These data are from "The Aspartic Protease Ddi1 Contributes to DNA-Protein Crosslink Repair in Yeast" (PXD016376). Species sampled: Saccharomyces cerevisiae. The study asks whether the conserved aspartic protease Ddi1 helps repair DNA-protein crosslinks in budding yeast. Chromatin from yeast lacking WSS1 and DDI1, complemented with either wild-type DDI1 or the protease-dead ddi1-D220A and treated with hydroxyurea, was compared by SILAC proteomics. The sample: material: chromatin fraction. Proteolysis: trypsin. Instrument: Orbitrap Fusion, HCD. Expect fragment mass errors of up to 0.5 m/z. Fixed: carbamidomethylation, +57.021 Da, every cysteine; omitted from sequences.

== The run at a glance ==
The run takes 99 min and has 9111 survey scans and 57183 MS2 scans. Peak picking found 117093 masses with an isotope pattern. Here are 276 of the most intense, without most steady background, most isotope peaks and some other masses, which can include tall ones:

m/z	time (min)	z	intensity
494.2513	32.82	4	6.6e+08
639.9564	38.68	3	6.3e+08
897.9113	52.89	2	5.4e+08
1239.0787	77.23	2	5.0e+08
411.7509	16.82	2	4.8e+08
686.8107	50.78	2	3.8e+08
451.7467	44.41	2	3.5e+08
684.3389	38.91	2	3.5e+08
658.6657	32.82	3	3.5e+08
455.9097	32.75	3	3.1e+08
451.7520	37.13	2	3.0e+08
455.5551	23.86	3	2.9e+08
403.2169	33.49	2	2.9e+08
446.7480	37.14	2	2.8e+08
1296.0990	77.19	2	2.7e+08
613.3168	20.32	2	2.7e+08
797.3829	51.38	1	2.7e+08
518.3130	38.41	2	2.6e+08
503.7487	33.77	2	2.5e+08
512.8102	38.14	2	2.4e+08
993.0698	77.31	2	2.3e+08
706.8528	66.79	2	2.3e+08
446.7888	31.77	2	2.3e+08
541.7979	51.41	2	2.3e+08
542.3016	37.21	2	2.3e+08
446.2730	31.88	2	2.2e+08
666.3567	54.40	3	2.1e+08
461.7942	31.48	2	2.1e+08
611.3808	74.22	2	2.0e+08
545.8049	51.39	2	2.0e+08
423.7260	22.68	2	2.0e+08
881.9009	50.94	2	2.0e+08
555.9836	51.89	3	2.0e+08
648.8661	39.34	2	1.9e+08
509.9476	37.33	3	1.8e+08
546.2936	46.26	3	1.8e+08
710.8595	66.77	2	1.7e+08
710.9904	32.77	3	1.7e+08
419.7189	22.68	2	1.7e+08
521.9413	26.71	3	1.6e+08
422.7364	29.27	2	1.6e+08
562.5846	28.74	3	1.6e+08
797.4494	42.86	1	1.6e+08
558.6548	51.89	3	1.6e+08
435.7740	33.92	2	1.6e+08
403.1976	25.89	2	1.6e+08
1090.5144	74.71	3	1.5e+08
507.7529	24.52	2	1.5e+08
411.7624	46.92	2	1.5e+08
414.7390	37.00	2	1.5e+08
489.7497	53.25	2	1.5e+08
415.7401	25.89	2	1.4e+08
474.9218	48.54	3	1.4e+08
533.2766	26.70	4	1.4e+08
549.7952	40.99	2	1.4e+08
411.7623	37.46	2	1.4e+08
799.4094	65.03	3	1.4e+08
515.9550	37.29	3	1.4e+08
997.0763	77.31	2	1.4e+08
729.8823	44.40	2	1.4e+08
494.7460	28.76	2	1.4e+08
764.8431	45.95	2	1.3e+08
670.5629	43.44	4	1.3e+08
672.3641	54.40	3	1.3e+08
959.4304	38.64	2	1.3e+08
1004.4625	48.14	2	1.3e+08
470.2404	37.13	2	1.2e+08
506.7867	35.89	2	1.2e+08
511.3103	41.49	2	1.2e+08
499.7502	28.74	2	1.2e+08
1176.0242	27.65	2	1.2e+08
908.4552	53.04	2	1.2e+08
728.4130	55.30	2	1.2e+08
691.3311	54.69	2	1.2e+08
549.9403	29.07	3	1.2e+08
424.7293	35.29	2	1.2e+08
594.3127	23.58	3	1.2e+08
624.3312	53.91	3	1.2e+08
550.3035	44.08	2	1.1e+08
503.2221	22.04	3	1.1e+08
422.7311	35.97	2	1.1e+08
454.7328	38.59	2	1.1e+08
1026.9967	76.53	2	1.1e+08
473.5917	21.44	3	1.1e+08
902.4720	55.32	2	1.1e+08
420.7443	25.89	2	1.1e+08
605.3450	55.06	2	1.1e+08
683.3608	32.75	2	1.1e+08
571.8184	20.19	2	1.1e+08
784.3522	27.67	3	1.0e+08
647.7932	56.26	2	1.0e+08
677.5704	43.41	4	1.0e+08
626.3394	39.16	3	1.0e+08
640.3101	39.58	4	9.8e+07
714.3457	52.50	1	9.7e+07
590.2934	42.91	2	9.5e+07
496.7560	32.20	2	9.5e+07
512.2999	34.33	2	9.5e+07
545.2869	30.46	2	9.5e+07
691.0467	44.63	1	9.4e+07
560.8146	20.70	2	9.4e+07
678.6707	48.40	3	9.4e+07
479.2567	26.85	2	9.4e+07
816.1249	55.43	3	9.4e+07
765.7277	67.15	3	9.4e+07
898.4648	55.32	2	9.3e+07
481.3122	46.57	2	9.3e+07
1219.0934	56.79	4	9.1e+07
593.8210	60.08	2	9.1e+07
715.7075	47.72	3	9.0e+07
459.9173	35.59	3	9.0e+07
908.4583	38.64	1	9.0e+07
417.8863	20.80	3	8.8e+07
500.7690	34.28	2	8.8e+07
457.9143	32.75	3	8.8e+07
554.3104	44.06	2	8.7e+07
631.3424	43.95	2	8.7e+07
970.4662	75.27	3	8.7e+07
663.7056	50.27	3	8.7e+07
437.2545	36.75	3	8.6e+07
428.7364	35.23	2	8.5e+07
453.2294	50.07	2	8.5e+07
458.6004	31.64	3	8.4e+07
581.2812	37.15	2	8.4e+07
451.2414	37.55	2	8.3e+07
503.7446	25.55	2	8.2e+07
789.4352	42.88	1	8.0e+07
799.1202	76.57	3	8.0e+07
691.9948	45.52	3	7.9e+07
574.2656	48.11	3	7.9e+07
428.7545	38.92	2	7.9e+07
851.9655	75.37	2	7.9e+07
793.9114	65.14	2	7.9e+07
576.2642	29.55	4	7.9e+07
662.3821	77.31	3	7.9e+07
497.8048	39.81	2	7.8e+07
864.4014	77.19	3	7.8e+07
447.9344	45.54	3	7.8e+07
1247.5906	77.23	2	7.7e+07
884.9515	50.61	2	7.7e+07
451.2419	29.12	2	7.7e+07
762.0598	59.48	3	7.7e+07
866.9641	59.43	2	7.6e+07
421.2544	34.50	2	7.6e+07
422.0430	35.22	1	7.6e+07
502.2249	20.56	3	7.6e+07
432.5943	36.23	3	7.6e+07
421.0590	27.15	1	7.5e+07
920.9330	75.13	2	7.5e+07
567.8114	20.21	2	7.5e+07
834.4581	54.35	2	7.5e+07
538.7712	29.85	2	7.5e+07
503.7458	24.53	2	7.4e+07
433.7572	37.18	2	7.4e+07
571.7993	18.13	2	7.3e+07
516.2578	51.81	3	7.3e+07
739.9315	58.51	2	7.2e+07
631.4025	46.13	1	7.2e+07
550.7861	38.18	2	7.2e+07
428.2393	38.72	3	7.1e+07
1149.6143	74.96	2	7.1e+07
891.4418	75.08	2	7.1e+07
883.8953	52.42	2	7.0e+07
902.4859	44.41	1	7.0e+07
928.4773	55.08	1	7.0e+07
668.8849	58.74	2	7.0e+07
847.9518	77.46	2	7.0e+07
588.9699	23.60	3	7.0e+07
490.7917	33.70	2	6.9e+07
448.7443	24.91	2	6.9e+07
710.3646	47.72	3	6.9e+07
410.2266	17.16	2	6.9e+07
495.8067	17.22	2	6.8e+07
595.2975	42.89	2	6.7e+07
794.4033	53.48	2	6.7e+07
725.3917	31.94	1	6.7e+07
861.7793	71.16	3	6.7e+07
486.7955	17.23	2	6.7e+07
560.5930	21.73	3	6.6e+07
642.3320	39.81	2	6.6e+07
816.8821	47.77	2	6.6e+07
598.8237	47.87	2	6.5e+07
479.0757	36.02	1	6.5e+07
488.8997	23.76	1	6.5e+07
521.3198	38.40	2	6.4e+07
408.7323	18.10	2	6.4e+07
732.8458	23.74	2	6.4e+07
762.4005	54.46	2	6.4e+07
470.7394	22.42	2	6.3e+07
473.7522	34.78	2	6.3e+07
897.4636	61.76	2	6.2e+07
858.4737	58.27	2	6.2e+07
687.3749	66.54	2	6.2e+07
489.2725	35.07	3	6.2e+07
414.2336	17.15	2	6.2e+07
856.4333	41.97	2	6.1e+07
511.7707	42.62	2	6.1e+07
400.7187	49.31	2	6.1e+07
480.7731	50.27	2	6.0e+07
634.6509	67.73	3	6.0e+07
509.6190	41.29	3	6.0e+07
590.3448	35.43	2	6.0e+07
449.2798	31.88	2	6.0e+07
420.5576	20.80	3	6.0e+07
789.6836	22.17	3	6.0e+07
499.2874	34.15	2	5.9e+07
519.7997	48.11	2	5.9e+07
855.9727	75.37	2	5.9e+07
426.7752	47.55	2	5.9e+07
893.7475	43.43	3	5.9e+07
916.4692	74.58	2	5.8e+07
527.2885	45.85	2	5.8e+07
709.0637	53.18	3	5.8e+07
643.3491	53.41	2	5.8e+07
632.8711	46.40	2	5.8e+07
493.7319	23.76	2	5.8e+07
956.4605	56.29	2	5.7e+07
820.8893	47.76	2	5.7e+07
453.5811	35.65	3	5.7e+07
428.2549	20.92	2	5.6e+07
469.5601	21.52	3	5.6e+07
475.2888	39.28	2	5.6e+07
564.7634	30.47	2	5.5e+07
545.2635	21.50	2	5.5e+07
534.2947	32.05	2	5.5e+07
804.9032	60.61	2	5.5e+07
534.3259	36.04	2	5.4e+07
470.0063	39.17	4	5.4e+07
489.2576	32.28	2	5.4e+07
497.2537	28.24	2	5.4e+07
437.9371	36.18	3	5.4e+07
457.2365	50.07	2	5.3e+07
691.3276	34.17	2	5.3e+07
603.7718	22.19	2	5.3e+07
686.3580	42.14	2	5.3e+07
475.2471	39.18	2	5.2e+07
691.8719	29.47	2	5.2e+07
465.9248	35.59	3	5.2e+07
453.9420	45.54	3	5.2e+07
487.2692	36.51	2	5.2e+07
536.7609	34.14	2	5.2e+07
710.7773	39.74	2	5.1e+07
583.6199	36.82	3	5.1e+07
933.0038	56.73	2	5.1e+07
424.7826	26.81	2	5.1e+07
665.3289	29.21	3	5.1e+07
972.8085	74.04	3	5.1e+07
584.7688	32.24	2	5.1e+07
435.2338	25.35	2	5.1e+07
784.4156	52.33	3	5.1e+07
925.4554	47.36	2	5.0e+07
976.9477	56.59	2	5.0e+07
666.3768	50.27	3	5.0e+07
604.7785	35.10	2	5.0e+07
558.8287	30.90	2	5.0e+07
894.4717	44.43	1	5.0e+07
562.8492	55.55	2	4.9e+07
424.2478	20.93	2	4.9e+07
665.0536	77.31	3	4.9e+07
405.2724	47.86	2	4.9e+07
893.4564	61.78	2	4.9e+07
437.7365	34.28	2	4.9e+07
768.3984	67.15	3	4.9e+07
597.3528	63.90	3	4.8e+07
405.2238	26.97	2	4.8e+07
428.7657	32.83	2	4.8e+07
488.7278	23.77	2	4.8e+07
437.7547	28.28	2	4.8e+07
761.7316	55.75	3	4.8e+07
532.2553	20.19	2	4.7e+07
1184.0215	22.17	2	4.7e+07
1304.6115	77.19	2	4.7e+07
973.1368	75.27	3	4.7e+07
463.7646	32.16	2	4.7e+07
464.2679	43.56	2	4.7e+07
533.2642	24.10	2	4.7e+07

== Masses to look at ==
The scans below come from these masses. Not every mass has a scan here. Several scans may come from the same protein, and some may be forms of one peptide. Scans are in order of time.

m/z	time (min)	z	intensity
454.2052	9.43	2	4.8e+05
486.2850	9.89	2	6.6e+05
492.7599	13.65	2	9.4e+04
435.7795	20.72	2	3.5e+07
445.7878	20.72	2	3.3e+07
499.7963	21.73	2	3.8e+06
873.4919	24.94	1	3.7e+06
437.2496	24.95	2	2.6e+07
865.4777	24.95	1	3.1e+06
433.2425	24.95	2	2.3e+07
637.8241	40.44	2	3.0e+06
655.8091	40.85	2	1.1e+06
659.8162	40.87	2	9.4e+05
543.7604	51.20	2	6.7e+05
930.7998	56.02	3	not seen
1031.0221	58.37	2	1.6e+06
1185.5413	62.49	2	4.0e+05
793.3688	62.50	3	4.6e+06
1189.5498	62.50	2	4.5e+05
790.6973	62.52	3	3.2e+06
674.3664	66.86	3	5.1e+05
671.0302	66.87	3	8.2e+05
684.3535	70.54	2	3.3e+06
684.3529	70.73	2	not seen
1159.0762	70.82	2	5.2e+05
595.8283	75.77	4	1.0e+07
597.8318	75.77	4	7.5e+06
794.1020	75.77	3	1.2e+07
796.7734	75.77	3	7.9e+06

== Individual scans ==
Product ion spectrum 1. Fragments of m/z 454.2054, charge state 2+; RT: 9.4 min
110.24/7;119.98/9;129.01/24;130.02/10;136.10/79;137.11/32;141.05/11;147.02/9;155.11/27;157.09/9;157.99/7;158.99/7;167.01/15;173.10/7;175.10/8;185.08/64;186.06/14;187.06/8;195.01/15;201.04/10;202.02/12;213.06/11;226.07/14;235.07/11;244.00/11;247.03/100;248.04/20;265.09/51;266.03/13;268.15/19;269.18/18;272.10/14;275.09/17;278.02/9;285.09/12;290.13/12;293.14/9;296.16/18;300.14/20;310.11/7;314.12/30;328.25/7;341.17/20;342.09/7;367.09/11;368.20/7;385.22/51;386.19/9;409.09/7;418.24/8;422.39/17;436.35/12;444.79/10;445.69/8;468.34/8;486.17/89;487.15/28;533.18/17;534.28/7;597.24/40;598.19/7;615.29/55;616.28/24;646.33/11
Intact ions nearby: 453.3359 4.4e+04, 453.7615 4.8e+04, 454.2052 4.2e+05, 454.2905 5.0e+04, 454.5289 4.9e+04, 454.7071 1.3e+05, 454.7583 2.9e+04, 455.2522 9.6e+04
Proposed peptides:
#1 EYETAER(+10.01)	0.99
Source protein: Large ribosomal subunit protein uL30A (RPL7A, P05737) (or a close relative)
Assigned peaks: y1 = 185.08, y2 = 314.12, y3 = 385.22, y4 = 486.17, y5 = 615.29, b2 = 293.14, y2-H2O = 296.16, b2-H2O = 275.09, a2 = 265.09, imm Y = 136.10, y3 iso1 = 386.19, y4 iso1 = 487.15, y5 iso1 = 616.28

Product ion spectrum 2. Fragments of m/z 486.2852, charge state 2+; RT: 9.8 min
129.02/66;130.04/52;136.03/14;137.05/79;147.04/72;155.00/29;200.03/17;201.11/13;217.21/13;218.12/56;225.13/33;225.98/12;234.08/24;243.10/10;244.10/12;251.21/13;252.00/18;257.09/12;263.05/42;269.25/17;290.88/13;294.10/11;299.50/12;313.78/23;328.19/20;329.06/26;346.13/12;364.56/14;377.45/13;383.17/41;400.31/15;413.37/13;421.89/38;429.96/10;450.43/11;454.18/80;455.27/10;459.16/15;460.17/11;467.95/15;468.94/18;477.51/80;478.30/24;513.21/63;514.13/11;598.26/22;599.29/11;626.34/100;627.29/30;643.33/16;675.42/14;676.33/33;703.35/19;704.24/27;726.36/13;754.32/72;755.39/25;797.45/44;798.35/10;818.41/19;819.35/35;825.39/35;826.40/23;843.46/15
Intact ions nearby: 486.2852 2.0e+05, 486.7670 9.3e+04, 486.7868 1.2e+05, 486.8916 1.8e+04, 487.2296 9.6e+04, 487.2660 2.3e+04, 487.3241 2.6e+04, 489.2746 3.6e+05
Proposed peptides:
#1 ERNIIQAK	0.99
Source protein: Large ribosomal subunit protein uL30A (RPL7A, P05737) (or a close relative)
Assigned peaks: y1 = 147.04, y2 = 218.12, y3 = 346.13, y4 = 459.16, y7²⁺ = 421.89, b4 = 513.21, b5 = 626.34, b6 = 754.32, b7 = 825.39, y1-H2O = 129.02, b3-NH3 = 383.17, precursor-H2O²⁺ = 477.51, b4 iso1 = 514.13, b5 iso1 = 627.29, b6 iso1 = 755.39, b7 iso1 = 826.40

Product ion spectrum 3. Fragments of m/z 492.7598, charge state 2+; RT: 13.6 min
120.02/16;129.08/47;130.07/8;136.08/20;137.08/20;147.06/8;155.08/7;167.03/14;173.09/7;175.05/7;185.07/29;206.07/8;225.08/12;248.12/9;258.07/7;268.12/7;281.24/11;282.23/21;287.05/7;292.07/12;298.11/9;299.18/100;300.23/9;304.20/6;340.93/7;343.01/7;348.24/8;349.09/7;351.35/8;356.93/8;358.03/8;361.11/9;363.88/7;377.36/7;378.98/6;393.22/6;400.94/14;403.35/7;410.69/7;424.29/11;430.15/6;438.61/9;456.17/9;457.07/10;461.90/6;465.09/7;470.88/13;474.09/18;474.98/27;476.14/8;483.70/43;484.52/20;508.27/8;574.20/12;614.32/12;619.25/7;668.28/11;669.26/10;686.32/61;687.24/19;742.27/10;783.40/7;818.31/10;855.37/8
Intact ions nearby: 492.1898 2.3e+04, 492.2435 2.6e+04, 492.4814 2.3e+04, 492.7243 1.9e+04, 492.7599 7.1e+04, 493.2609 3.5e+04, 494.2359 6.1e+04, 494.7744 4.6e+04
Proposed peptides:
#1 R(+10.01)GVTFDNR(+10.01)	0.98
Source protein: Regulator of V-ATPase in vacuolar membrane protein 2 (RAV2, Q03956)
Assigned peaks: y1 = 185.07, y2 = 299.18, y7 = 818.31, b4 = 424.29, b6 = 686.32, y1-H2O = 167.03, b2-H2O = 206.07, b6-H2O = 668.28, b7-NH3 = 783.40, precursor-H2O²⁺ = 483.70, imm F = 120.02, b6 iso1 = 687.24

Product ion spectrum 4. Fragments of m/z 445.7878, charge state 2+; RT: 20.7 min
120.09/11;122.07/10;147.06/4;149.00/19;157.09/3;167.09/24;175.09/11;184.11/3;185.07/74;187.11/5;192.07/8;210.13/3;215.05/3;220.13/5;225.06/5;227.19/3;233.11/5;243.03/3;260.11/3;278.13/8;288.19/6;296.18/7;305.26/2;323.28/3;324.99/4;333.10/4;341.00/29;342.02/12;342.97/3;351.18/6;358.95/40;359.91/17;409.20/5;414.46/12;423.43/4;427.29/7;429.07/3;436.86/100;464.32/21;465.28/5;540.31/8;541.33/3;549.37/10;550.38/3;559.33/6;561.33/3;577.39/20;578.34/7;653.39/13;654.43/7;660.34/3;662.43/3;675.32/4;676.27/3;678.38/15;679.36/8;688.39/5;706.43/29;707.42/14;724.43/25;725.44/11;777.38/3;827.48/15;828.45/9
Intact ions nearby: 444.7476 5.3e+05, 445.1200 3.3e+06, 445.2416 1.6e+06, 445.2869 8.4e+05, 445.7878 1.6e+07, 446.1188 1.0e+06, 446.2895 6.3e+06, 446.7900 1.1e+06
Proposed peptides:
#1 R(+10.01)AIILER(+10.01)	0.99
Source protein: Large ribosomal subunit protein uL30A (RPL7A, P05737) (or a close relative)
Assigned peaks: y1 = 185.07, y3 = 427.29, y4 = 540.31, y5 = 653.39, y6 = 724.43, b3 = 351.18, b4 = 464.32, b5 = 577.39, b6 = 706.43, y1-H2O = 167.09, y2-H2O = 296.18, y3-H2O = 409.20, b2-H2O = 220.13, b5-H2O = 559.33, b6-H2O = 688.39, a2 = 210.13, a3 = 323.28, a5 = 549.37, precursor-H2O²⁺ = 436.86, b4 iso1 = 465.28, y4 iso1 = 541.33, b5 iso1 = 578.34, y5 iso1 = 654.43, y6 iso1 = 725.44

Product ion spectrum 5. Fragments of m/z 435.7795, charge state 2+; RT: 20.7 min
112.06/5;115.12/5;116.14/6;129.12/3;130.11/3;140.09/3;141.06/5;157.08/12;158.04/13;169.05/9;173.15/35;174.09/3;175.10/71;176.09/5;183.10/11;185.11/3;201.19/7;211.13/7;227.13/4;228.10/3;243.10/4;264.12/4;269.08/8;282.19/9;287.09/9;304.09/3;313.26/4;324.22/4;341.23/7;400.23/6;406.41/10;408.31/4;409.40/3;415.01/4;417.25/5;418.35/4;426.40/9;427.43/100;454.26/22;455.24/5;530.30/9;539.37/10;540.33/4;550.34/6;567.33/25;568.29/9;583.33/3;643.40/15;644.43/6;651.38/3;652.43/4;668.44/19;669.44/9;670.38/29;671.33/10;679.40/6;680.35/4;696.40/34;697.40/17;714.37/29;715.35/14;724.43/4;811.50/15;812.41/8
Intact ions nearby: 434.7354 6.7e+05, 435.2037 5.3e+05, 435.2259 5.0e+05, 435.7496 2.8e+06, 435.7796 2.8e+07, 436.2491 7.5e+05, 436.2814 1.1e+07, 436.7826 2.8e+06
Proposed peptides:
#1 RAIILER	0.99
Source protein: Large ribosomal subunit protein uL30A (RPL7A, P05737) (or a close relative)
Assigned peaks: y1 = 175.10, y2 = 304.09, y3 = 417.25, y4 = 530.30, y5 = 643.40, y6 = 714.37, b3 = 341.23, b4 = 454.26, b5 = 567.33, b6 = 696.40, y1-H2O = 157.08, y1-NH3 = 158.04, y2-NH3 = 287.09, y3-NH3 = 400.23, b2-NH3 = 211.13, b3-NH3 = 324.22, b5-NH3 = 550.34, b6-NH3 = 679.40, a1 = 129.12, a5 = 539.37, a6 = 668.44, b4 iso1 = 455.24, b5 iso1 = 568.29, y5 iso1 = 644.43, y6 iso1 = 715.35

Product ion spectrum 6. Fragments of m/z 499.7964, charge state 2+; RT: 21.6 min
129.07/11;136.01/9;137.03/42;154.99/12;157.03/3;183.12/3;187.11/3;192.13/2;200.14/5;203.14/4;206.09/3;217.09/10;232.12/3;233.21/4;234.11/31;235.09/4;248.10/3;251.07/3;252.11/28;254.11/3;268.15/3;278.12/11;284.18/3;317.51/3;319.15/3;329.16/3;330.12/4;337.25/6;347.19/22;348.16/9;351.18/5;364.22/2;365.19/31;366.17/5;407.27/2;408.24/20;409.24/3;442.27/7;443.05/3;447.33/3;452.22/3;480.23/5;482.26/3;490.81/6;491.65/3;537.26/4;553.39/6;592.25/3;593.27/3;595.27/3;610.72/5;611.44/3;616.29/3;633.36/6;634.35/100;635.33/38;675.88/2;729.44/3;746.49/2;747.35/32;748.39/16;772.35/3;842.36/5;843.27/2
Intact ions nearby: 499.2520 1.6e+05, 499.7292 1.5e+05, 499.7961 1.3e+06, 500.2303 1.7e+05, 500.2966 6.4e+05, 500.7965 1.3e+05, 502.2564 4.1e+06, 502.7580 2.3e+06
Proposed peptides:
#1 DK(+8.01)LPEGPVK(+8.01)	0.99
Source protein: Uncharacterized protein YNL134C (YNL134C, P53912)
Assigned peaks: y1 = 154.99, y2 = 254.11, y3 = 351.18, y4 = 408.24, y5 = 537.26, y6 = 634.35, y7 = 747.35, b2 = 252.11, b3 = 365.19, y1-H2O = 137.03, y6-H2O = 616.29, y7-H2O = 729.44, b2-H2O = 234.11, b3-H2O = 347.19, a3 = 337.25, b3 iso1 = 366.17, y4 iso1 = 409.24, y6 iso1 = 635.33, y7 iso1 = 748.39

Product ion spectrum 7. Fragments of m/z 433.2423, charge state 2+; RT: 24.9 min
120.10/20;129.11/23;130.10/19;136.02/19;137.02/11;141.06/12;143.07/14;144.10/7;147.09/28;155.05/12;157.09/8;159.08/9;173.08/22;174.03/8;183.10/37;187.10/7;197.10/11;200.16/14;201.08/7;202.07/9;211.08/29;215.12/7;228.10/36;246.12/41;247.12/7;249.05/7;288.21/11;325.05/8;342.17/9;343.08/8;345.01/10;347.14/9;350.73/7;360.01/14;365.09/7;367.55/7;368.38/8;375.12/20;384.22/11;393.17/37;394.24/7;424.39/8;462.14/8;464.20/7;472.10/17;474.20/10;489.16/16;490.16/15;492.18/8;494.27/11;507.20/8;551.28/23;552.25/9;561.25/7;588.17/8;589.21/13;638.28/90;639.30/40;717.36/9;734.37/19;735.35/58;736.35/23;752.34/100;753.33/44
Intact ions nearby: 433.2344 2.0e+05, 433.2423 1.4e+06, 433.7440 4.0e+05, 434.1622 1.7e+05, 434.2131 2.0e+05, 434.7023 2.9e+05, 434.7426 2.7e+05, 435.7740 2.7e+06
Proposed peptides:
#1 INSGTFVK	0.99
Source protein: Large ribosomal subunit protein uL30A (RPL7A, P05737) (or a close relative)
Assigned peaks: y1 = 147.09, y2 = 246.12, y3 = 393.17, y4 = 494.27, y5 = 551.28, y6 = 638.28, y7 = 752.34, b2 = 228.10, y1-H2O = 129.11, y3-H2O = 375.12, y7-H2O = 734.37, y7-NH3 = 735.35, b2-NH3 = 211.08, a2 = 200.16, precursor-H2O²⁺ = 424.39, imm F = 120.10, y3 iso1 = 394.24, y5 iso1 = 552.25, y6 iso1 = 639.30, y7-NH3 iso1 = 736.35, y7 iso1 = 753.33

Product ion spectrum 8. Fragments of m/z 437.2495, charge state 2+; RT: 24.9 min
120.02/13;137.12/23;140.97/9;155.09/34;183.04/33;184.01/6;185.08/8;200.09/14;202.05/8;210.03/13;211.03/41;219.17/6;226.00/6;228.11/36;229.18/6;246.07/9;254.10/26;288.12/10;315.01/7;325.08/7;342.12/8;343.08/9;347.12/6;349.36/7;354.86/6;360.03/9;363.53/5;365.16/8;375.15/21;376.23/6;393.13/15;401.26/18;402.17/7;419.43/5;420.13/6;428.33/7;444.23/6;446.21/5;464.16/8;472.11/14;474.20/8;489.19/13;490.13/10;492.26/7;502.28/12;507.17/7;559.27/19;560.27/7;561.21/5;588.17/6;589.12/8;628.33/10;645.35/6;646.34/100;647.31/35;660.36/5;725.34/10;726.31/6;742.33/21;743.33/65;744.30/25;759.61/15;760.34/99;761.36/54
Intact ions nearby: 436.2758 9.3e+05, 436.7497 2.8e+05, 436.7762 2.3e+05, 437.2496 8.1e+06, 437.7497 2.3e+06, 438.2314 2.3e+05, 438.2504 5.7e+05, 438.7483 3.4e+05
Relative to scan 7, the neutral mass is about 8.01 Da heavier. Shared peaks include that scan's b2. Moved by the same mass: that scan's y1 to 155.09, y2 to 254.10, y3 to 401.26, y4 to 502.28, y5 to 559.27.
Proposed peptides:
#1 INSGTFVK(+8.01)	0.99
Source protein: Large ribosomal subunit protein uL30A (RPL7A, P05737) (or a close relative)
Assigned peaks: y1 = 155.09, y2 = 254.10, y3 = 401.26, y4 = 502.28, y5 = 559.27, y6 = 646.34, y7 = 760.34, b2 = 228.11, y1-H2O = 137.12, y6-H2O = 628.33, y7-H2O = 742.33, y7-NH3 = 743.33, b2-H2O = 210.03, b2-NH3 = 211.03, a2 = 200.09, precursor-H2O²⁺ = 428.33, imm F = 120.02, y5 iso1 = 560.27, y6 iso1 = 647.31, y7-NH3 iso1 = 744.30, y7 iso1 = 761.36

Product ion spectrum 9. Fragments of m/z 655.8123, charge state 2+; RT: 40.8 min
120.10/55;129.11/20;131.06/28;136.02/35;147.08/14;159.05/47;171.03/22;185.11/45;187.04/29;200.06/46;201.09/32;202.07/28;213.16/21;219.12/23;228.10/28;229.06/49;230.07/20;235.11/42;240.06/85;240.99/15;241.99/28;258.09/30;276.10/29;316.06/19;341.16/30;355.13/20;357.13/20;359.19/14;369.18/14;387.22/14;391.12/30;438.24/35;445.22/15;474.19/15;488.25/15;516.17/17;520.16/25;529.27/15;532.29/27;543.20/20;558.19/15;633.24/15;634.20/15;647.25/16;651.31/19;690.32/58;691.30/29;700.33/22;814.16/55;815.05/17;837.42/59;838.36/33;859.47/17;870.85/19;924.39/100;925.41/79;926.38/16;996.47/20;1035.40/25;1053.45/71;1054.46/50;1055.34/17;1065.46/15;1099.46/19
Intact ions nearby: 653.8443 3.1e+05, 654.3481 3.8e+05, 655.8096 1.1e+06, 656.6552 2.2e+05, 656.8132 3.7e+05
Proposed peptides:
#1 ASVESFGLEDEK	0.99
Source protein: Bud emergence protein 1 (BEM1, P29366)
Assigned peaks: y1 = 147.08, y2 = 276.10, y3 = 391.12, y4 = 520.16, y5 = 633.24, y6 = 690.32, y7 = 837.42, y8 = 924.39, y9 = 1053.45, b2 = 159.05, b3 = 258.09, b4 = 387.22, b5 = 474.19, b10 = 1035.40, y1-H2O = 129.11, b3-H2O = 240.06, b4-H2O = 369.18, a2 = 131.06, a4 = 359.19, imm F = 120.10, y6 iso1 = 691.30, y7 iso1 = 838.36, y9 iso1 = 1054.46

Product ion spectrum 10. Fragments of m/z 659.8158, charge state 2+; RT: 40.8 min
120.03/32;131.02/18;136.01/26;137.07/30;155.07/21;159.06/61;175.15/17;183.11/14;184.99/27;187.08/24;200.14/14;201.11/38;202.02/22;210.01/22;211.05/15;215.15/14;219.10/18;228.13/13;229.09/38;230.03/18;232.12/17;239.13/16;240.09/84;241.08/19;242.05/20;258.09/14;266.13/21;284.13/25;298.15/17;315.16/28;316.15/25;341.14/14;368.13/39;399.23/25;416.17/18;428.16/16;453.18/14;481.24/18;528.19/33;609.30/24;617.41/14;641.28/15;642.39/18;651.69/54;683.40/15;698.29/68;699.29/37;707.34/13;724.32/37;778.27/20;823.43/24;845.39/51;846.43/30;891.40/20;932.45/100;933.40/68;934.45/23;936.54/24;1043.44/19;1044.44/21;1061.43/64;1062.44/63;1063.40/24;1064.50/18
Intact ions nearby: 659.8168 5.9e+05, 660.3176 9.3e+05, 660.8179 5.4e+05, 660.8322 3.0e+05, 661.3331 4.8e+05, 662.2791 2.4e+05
Against scan 9, the neutral mass is about 8.01 Da heavier. The peaks in common include that scan's b2 and b3. Moved by the same mass: scan 9's y1 to 155.07, y2 to 284.13, y3 to 399.23, y4 to 528.19, y5 to 641.28.
Proposed peptides:
#1 ASVESFGLEDEK(+8.01)	0.99
Source protein: Bud emergence protein 1 (BEM1, P29366)
Assigned peaks: y1 = 155.07, y2 = 284.13, y3 = 399.23, y4 = 528.19, y5 = 641.28, y6 = 698.29, y7 = 845.39, y8 = 932.45, y9 = 1061.43, b2 = 159.06, b3 = 258.09, y1-H2O = 137.07, y2-H2O = 266.13, y9-H2O = 1043.44, y9-NH3 = 1044.44, b3-H2O = 240.09, a2 = 131.02, imm F = 120.03, y6 iso1 = 699.29, y7 iso1 = 846.43, y8 iso1 = 933.40

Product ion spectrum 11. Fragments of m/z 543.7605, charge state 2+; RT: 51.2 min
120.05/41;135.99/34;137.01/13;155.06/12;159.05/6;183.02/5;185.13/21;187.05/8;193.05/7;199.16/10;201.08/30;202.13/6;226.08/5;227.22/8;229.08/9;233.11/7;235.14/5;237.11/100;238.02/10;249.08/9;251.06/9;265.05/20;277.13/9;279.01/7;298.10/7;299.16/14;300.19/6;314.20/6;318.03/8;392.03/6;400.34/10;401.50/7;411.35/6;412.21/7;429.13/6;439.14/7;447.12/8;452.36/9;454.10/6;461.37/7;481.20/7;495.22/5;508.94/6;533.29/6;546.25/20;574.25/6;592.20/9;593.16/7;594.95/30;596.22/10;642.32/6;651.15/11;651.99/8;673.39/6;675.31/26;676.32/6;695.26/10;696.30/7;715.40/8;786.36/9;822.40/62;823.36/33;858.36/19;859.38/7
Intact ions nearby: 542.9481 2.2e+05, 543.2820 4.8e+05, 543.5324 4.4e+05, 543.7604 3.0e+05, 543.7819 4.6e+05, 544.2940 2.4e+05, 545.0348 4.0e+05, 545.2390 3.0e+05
Proposed peptides:
#1 TYFEVFDR(+10.01)	0.99
Source protein: Bud emergence protein 1 (BEM1, P29366)
Assigned peaks: y1 = 185.13, y3 = 447.12, y4 = 546.25, y5 = 675.31, y6 = 822.40, b2 = 265.05, b3 = 412.21, y3-H2O = 429.13, a2 = 237.11, imm F = 120.05, imm Y = 135.99, y5 iso1 = 676.32, y6 iso1 = 823.36

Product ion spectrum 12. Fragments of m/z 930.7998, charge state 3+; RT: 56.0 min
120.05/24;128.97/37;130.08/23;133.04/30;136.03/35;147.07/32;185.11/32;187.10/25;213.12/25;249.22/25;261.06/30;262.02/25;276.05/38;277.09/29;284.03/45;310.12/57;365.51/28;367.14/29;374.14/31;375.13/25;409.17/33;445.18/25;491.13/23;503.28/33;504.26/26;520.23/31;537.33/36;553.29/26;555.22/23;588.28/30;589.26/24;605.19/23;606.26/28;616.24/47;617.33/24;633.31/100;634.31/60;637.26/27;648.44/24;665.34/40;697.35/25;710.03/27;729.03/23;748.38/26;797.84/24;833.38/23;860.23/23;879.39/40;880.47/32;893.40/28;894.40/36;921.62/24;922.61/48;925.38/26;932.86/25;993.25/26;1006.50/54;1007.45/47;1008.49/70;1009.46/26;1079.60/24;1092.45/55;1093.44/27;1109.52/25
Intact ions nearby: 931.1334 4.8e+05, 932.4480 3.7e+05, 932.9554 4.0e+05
Proposed peptides:
#1 KYNNIPYLVDCVSNTETIQQVYK as its M+1 isotope	0.98
Source protein: Uncharacterized protein YNL134C (YNL134C, P53912)
Assigned peaks: y1 = 147.07, y2 = 310.12, y3 = 409.17, y4 = 537.33, y5 = 665.34, y7 = 879.39, y8 = 1008.49, y9 = 1109.52, y9²⁺ = 555.22, b4 = 520.23, b4²⁺ = 261.06, b5 = 633.31, b7 = 893.40, b9²⁺ = 553.29, y1-H2O = 128.97, b5-NH3 = 616.24, b8 or b17²⁺ = 1006.50, imm Y = 136.03, b5-NH3 iso1 = 617.33, y8 iso1 = 1009.46

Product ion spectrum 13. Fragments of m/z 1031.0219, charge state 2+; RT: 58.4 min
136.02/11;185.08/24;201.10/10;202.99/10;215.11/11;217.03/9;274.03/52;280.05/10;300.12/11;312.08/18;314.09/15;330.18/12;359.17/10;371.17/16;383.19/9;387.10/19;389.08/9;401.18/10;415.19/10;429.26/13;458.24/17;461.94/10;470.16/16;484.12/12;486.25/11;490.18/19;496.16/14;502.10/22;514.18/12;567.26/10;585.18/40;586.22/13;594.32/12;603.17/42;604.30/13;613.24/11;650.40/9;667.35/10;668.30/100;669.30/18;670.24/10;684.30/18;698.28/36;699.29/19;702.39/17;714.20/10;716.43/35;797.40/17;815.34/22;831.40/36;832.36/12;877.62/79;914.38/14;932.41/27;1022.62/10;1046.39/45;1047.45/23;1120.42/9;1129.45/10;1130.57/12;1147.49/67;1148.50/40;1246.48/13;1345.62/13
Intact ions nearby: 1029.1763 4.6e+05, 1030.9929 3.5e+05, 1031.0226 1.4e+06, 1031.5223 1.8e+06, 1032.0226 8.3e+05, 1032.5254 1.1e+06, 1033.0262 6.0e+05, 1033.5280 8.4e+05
Proposed peptides:
#1 SDAIDTIVVTNTYPISGER(+10.01)	0.99
Source protein: Ribose-phosphate pyrophosphokinase 1 (PRS1, P32895)
Assigned peaks: y1 = 185.08, y2 = 314.09, y3 = 371.17, y4 = 458.24, y6 = 668.30, y7 = 831.40, y8 = 932.41, y9 = 1046.39, y10 = 1147.49, y11 = 1246.48, y12 = 1345.62, b2 = 202.99, b3 = 274.03, b4 = 387.10, b5 = 502.10, b6 = 603.17, b7 = 716.43, b8 = 815.34, b9 = 914.38, b5-H2O = 484.12, b6-H2O = 585.18, b7-H2O = 698.28, b8-H2O = 797.40, a4 = 359.17, b11 or y10-H2O = 1129.45, imm Y = 136.02, b6-H2O iso1 = 586.22, b6 iso1 = 604.30, y6 iso1 = 669.30, b7-H2O iso1 = 699.29, y7 iso1 = 832.36, y9 iso1 = 1047.45, y10 iso1 = 1148.50

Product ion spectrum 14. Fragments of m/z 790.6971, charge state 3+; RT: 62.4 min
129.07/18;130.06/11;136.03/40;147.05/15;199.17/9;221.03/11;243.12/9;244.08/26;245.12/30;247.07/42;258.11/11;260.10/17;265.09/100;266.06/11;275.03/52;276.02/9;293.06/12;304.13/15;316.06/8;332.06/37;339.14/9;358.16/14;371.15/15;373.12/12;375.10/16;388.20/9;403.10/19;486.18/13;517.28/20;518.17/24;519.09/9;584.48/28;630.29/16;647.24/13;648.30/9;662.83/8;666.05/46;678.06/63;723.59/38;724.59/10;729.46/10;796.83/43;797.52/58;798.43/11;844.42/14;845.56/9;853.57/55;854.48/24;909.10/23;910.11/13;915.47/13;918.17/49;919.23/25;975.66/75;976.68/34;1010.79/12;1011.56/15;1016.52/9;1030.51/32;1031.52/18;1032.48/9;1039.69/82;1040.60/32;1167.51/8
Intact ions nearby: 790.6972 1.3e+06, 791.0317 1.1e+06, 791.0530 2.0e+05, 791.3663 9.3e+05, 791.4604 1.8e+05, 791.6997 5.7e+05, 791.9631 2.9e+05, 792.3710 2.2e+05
Proposed peptides:
#1 EYGADELFDYHDADVIEQIK	0.99
Source protein: Uncharacterized protein YNL134C (YNL134C, P53912)
Assigned peaks: y1 = 147.05, y2 = 260.10, y3 = 388.20, y4 = 517.28, y5 = 630.29, y6 = 729.46, y7 = 844.42, y8 = 915.47, y9 = 1030.51, y10 = 1167.51, y10²⁺ = 584.48, y11²⁺ = 666.05, y12²⁺ = 723.59, y13²⁺ = 796.83, y14²⁺ = 853.57, y15²⁺ = 918.17, y16²⁺ = 975.66, y18²⁺ = 1039.69, b2 = 293.06, y1-H2O = 129.07, y2-NH3 = 243.12, y3-NH3 = 371.15, y15-H2O²⁺ = 909.10, b2-H2O = 275.03, b3-H2O = 332.06, b4-H2O = 403.10, b5-H2O = 518.17, b6-H2O = 647.24, a2 = 265.09, imm Y = 136.03, b5-H2O iso1 = 519.09, y7 iso1 = 845.56, y9 iso1 = 1031.52

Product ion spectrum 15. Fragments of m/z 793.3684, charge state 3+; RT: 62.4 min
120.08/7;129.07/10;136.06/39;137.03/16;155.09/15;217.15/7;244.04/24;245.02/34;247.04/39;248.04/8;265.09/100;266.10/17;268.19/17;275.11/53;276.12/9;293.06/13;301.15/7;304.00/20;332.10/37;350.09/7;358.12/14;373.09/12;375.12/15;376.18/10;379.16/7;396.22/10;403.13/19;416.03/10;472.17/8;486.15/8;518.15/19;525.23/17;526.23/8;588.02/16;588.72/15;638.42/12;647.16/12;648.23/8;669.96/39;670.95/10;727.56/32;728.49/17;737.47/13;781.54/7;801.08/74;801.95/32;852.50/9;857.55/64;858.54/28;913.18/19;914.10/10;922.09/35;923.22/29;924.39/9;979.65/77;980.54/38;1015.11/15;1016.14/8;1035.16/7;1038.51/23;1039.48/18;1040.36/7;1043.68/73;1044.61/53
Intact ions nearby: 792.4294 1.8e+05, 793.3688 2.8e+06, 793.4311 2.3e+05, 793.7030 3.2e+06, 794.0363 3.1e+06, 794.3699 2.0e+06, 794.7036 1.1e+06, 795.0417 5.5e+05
Against scan 14, the neutral mass is about 8.01 Da heavier. Recurring here: that scan's b2. Shifted by that mass: scan 14's y1 to 155.09, y2 to 268.19, y3 to 396.22, y4 to 525.23, y5 to 638.42.
Proposed peptides:
#1 EYGADELFDYHDADVIEQIK(+8.01)	0.99
Source protein: Uncharacterized protein YNL134C (YNL134C, P53912)
Assigned peaks: y1 = 155.09, y2 = 268.19, y3 = 396.22, y4 = 525.23, y5 = 638.42, y6 = 737.47, y7 = 852.50, y9 = 1038.51, y10²⁺ = 588.72, y11²⁺ = 669.96, y12²⁺ = 727.56, y13²⁺ = 801.08, y14²⁺ = 857.55, y15²⁺ = 922.09, y16²⁺ = 979.65, y17²⁺ = 1015.11, y18²⁺ = 1043.68, b2 = 293.06, b3 = 350.09, y3-NH3 = 379.16, y15-H2O²⁺ = 913.18, b2-H2O = 275.11, b3-H2O = 332.10, b4-H2O = 403.13, b5-H2O = 518.15, b6-H2O = 647.16, a2 = 265.09, imm F = 120.08, imm Y = 136.06, y4 iso1 = 526.23, y9 iso1 = 1039.48

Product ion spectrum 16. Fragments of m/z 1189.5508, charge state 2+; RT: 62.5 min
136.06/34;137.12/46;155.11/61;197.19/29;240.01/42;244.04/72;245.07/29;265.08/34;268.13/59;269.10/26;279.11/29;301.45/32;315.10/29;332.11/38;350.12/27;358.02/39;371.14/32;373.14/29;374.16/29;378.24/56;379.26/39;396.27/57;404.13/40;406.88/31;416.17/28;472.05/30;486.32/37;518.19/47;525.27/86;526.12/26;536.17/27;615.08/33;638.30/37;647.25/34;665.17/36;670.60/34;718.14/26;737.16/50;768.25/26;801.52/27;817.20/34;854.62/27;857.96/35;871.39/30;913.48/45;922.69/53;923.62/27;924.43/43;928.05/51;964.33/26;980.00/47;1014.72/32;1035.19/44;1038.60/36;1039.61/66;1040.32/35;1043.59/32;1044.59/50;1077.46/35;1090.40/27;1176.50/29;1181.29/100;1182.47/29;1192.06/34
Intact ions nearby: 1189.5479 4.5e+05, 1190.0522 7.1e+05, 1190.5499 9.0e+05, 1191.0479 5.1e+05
Same neutral mass as scan 15, at another charge and at about the same time. Shared peaks include scan 15's b3, y1, y2, y3, y4, y5, y9 and y18²⁺.
Proposed peptides:
#1 EYGADELFDYHDADVIEQIK(+8.01)	0.99
Source protein: Uncharacterized protein YNL134C (YNL134C, P53912)
Assigned peaks: y1 = 155.11, y2 = 268.13, y3 = 396.27, y4 = 525.27, y5 = 638.30, y9 = 1038.60, y18²⁺ = 1043.59, b3 = 350.12, b5 = 536.17, b6 = 665.17, b9 = 1040.32, y3-H2O = 378.24, b3-H2O = 332.11, a2 = 265.08, imm Y = 136.06, y4 iso1 = 526.12

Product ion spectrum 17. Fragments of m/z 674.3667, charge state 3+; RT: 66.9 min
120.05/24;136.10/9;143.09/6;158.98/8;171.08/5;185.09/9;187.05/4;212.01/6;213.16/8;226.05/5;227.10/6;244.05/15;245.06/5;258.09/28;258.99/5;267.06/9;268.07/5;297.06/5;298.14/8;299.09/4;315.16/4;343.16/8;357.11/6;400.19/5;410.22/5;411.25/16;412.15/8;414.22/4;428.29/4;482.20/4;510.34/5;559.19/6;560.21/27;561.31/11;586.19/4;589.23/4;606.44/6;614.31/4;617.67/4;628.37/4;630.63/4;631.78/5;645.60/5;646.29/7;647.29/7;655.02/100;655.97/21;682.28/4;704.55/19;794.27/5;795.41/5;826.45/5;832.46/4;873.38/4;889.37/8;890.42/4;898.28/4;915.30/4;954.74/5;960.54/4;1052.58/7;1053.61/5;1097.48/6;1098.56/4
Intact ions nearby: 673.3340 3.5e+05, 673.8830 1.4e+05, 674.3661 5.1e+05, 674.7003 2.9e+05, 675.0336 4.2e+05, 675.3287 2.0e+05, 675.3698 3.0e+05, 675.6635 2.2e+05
Proposed peptides:
#1 SGLLGWVPNSDTFHVLIR(+10.01)	0.99
Source protein: Serine/threonine-protein kinase TOR1 (TOR1, P35169) (or a close relative)
Assigned peaks: y1 = 185.09, y2 = 298.14, y3 = 411.25, y4 = 510.34, y5 = 647.29, y9 = 1097.48, y10²⁺ = 606.44, y11²⁺ = 655.02, y12²⁺ = 704.55, b3 = 258.09, b5 = 428.29, b6 = 614.31, b5-H2O = 410.22, imm F = 120.05, imm W = 158.98, y9 iso1 = 1098.56

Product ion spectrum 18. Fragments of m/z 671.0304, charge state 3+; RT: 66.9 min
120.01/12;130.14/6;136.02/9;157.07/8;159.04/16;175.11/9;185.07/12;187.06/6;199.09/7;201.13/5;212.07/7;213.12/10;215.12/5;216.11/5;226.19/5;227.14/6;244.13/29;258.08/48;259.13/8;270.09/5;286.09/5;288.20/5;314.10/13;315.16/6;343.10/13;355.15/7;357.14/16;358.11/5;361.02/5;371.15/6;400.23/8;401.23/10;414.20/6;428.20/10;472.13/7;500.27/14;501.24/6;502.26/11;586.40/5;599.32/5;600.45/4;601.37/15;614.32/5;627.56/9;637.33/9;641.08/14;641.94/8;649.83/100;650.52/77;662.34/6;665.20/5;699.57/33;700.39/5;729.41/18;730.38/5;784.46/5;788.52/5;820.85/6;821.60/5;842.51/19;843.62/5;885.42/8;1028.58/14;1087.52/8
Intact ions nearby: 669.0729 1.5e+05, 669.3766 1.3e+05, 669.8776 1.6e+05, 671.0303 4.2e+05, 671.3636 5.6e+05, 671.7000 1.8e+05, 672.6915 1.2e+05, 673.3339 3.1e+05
Compared with scan 17, this peptide measures about 10.01 Da lighter. Recurring here: scan 17's b3, b5 and b6. Moved by the same mass: scan 17's y1 to 175.11, y2 to 288.20, y3 to 401.23, y4 to 500.27, y5 to 637.33.
Proposed peptides:
#1 SGLLGWVPNSDTFHVLIR	0.99
Source protein: Serine/threonine-protein kinase TOR1 (TOR1, P35169) (or a close relative)
Assigned peaks: y1 = 175.11, y2 = 288.20, y3 = 401.23, y3²⁺ = 201.13, y4 = 500.27, y5 = 637.33, y6 = 784.46, y7 = 885.42, y9 = 1087.52, y10²⁺ = 601.37, y11²⁺ = 649.83, y12²⁺ = 699.57, y14²⁺ = 820.85, b3 = 258.08, b4 = 371.15, b5 = 428.20, b6 = 614.32, y1-H2O = 157.07, y2-H2O = 270.09, a4 = 343.10, a5 = 400.23, b7²⁺ or y9-H2O³⁺ = 357.14, imm F = 120.01, imm W = 159.04, y4 iso1 = 501.24

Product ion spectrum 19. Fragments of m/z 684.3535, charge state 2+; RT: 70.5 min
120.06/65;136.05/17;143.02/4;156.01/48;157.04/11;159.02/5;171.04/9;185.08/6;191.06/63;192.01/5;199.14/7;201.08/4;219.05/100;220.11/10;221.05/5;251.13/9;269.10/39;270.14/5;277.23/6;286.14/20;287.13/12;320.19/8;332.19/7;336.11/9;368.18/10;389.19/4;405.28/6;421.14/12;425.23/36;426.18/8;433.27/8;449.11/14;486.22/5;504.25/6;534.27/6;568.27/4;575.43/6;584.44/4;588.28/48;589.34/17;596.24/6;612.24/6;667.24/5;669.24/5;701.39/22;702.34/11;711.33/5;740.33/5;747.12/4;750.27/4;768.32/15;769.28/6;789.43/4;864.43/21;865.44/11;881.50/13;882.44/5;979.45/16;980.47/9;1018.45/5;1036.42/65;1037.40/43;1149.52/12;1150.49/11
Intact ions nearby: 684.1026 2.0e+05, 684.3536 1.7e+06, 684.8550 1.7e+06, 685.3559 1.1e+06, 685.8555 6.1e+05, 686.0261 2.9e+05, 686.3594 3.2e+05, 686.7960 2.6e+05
Proposed peptides:
#1 FAIGDYIYGVIH	0.99
Source protein: Uncharacterized protein YNL134C (YNL134C, P53912)
Assigned peaks: y1 = 156.01, y2 = 269.10, y3 = 368.18, y4 = 425.23, y5 = 588.28, y6 = 701.39, y7 = 864.43, y8 = 979.45, y9 = 1036.42, y10 = 1149.52, y10²⁺ = 575.43, b2 = 219.05, b3 = 332.19, b4 = 389.19, b5 = 504.25, b6 = 667.24, y2-H2O = 251.13, y9-H2O = 1018.45, b2-H2O = 201.08, b5-H2O = 486.22, a2 = 191.06, imm Y = 136.05, y4 iso1 = 426.18, y5 iso1 = 589.34, y6 iso1 = 702.34, y7 iso1 = 865.44, y8 iso1 = 980.47, y9 iso1 = 1037.40, y10 iso1 = 1150.49

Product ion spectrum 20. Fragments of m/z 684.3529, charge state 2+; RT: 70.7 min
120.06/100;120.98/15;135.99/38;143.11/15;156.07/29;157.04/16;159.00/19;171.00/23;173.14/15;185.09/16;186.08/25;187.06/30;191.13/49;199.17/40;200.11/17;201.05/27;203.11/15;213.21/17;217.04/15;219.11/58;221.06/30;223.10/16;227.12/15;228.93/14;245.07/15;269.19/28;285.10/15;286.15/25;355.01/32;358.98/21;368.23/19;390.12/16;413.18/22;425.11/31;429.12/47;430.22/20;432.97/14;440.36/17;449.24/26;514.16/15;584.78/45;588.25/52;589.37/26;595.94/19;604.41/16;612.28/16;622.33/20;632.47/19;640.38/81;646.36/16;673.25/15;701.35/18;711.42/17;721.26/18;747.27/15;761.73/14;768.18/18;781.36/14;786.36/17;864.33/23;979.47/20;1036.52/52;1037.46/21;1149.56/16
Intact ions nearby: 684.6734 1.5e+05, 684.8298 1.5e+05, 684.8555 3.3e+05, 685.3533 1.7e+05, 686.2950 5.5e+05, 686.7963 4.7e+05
The same precursor as scan 19 and at about the same time. Recurring here: that scan's y3, y4, y5, y6, y7, y8, y9 and y10.
Proposed peptides:
#1 FAIGDYIYGVIH	0.99
Source protein: Uncharacterized protein YNL134C (YNL134C, P53912)
Assigned peaks: y1 = 156.07, y2 = 269.19, y3 = 368.23, y4 = 425.11, y5 = 588.25, y6 = 701.35, y7 = 864.33, y7²⁺ = 432.97, y8 = 979.47, y9 = 1036.52, y10 = 1149.56, b2 = 219.11, b2-H2O = 201.05, a2 = 191.13, imm Y = 135.99, y5 iso1 = 589.37, y9 iso1 = 1037.46

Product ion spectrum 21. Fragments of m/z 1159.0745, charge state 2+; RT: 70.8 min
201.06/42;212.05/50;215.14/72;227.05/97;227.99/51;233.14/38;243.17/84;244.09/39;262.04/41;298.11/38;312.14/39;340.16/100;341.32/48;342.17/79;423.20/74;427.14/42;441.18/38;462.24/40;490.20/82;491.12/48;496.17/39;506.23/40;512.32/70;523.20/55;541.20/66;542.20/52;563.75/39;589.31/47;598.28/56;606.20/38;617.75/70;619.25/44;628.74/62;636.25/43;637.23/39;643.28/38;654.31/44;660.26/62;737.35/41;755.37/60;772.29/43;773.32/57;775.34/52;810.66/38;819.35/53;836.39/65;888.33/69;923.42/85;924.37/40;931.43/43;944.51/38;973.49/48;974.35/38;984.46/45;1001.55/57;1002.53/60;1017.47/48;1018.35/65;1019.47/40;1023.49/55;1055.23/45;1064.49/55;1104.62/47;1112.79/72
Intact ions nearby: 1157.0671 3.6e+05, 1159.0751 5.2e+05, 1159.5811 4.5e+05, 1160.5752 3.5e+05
Proposed peptides:
#1 LSNPELTVFPDSLEDAVDIDK	0.99
Source protein: E3 ubiquitin-protein ligase UBR1 (UBR1, P19812)
Assigned peaks: y2 = 262.04, y4 = 490.20, y5 = 589.31, y6 = 660.26, y7 = 775.34, y9 = 1017.47, y10 = 1104.62, b2 = 201.06, b5 = 541.20, b6 = 654.31, b7 = 755.37, b9 = 1001.55, b3-NH3 = 298.11, b5-H2O = 523.20, b6-H2O = 636.25, b7-H2O = 737.35, b8-H2O = 836.39, b9-NH3 = 984.46

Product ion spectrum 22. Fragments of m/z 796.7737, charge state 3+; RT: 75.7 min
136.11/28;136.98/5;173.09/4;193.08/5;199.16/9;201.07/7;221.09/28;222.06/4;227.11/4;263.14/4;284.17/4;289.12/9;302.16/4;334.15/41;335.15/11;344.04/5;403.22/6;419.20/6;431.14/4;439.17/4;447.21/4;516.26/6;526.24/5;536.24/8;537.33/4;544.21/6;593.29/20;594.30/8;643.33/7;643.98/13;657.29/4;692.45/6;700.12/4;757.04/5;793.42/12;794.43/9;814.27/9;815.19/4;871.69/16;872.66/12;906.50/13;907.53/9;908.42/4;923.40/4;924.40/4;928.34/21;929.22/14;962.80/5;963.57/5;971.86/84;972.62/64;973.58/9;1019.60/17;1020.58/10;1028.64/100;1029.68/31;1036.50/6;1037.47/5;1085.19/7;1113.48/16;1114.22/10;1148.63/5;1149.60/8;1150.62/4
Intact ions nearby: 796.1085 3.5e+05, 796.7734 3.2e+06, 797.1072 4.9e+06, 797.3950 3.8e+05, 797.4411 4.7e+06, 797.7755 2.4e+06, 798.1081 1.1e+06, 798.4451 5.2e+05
Proposed peptides:
#1 YGILSIDDLIHEIITVGPHFK(+8.01)	0.99
Source protein: Large ribosomal subunit protein uL30A (RPL7A, P05737) (or a close relative)
Assigned peaks: y2 = 302.16, y4 = 536.24, y5 = 593.29, y6 = 692.45, y7 = 793.42, y8 = 906.50, y9 = 1019.60, y10 = 1148.63, y11²⁺ = 643.33, y12²⁺ = 700.12, y14²⁺ = 814.27, y15²⁺ = 871.69, y16²⁺ = 928.34, y17²⁺ = 971.86, y20²⁺ = 1113.48, b2 = 221.09, b3 = 334.15, b4 = 447.21, y2-H2O = 284.17, b5-H2O = 516.26, a2 = 193.08, a4 = 419.20, imm Y = 136.11, y5 iso1 = 594.30, y8 iso1 = 907.53, y9 iso1 = 1020.58

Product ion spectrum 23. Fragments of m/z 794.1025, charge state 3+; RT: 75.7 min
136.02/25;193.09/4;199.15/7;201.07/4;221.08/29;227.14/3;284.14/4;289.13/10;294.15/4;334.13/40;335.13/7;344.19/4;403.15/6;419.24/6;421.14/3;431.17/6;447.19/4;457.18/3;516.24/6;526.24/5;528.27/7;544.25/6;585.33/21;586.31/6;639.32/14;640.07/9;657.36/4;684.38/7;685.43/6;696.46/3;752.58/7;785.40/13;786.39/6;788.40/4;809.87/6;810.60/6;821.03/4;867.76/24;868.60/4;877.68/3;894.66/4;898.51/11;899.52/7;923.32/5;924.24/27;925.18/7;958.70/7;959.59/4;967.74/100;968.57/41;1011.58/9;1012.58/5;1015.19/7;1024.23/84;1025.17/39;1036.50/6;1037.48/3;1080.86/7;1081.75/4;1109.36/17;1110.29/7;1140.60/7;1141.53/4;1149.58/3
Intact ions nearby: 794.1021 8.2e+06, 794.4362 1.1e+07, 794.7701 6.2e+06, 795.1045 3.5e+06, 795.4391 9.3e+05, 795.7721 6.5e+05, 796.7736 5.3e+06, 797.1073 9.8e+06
Against scan 22, this peptide measures about 8.01 Da lighter. Recurring here: that scan's b2, b3 and b4. Moved by the same mass: scan 22's y2 to 294.15, y4 to 528.27, y5 to 585.33, y6 to 684.38, y7 to 785.40.
Proposed peptides:
#1 YGILSIDDLIHEIITVGPHFK	0.99
Source protein: Large ribosomal subunit protein uL30A (RPL7A, P05737) (or a close relative)
Assigned peaks: y2 = 294.15, y3 = 431.17, y4 = 528.27, y5 = 585.33, y6 = 684.38, y7 = 785.40, y8 = 898.51, y9 = 1011.58, y10 = 1140.60, y11²⁺ = 639.32, y13²⁺ = 752.58, y14²⁺ = 809.87, y15²⁺ = 867.76, y16²⁺ = 924.24, y17²⁺ = 967.74, y18²⁺ = 1024.23, y20²⁺ = 1109.36, b2 = 221.08, b3 = 334.13, b4 = 447.19, b5-H2O = 516.24, a2 = 193.09, a4 = 419.24, imm Y = 136.02, y5 iso1 = 586.31, y7 iso1 = 786.39, y8 iso1 = 899.52, y9 iso1 = 1012.58, y10 iso1 = 1141.53

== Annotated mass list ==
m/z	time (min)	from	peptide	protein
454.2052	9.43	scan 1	EYETAER(+10.01)	RPL7A (or a close relative)
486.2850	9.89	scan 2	ERNIIQAK	RPL7A (or a close relative)
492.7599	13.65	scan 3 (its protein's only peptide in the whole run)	R(+10.01)GVTFDNR(+10.01)	RAV2 (rests on one peptide)
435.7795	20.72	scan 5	RAIILER	RPL7A (or a close relative)
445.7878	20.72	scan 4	R(+10.01)AIILER(+10.01)	RPL7A (or a close relative)
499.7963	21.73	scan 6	DK(+8.01)LPEGPVK(+8.01)	YNL134C
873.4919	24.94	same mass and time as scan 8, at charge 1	INSGTFVK(+8.01)	RPL7A (or a close relative)
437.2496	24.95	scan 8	INSGTFVK(+8.01)	RPL7A (or a close relative)
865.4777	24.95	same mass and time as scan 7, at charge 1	INSGTFVK	RPL7A (or a close relative)
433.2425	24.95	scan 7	INSGTFVK	RPL7A (or a close relative)
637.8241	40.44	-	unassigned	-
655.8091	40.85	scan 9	ASVESFGLEDEK	BEM1
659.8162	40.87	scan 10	ASVESFGLEDEK(+8.01)	BEM1
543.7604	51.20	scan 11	TYFEVFDR(+10.01)	BEM1
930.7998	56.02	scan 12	KYNNIPYLVDCVSNTETIQQVYK as its M+1 isotope	YNL134C
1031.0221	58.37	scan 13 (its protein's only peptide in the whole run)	SDAIDTIVVTNTYPISGER(+10.01)	PRS1 (rests on one peptide)
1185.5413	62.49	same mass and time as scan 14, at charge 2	EYGADELFDYHDADVIEQIK	YNL134C
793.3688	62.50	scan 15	EYGADELFDYHDADVIEQIK(+8.01)	YNL134C
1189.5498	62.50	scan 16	EYGADELFDYHDADVIEQIK(+8.01)	YNL134C
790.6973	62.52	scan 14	EYGADELFDYHDADVIEQIK	YNL134C
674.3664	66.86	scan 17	SGLLGWVPNSDTFHVLIR(+10.01)	TOR1 (or a close relative)
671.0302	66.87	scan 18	SGLLGWVPNSDTFHVLIR	TOR1 (or a close relative)
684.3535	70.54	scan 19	FAIGDYIYGVIH	YNL134C
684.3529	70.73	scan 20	FAIGDYIYGVIH	YNL134C
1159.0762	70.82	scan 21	LSNPELTVFPDSLEDAVDIDK	UBR1
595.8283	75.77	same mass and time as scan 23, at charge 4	YGILSIDDLIHEIITVGPHFK	RPL7A (or a close relative)
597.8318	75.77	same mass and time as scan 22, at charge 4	YGILSIDDLIHEIITVGPHFK(+8.01)	RPL7A (or a close relative)
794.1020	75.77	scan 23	YGILSIDDLIHEIITVGPHFK	RPL7A (or a close relative)
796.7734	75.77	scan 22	YGILSIDDLIHEIITVGPHFK(+8.01)	RPL7A (or a close relative)

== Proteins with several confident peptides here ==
- Scans 1, 2, 4, 5, 7, 8, 22 and 23: 5 peptides of Large ribosomal subunit protein uL30A (RPL7A, P05737). These scans cover residues 41-47, 54-66, 111-118 and 176-196 of its 244 residues. Each could also come from a close relative.
- Scans 6, 12, 14, 15, 16, 19 and 20: 4 peptides of Uncharacterized protein YNL134C (YNL134C, P53912). These scans cover residues 83-94, 130-138, 218-237 and 239-261 of its 376 residues.
- Scans 9, 10 and 11: 2 peptides of Bud emergence protein 1 (BEM1, P29366). These scans cover residues 125-132 and 286-297 of its 551 residues.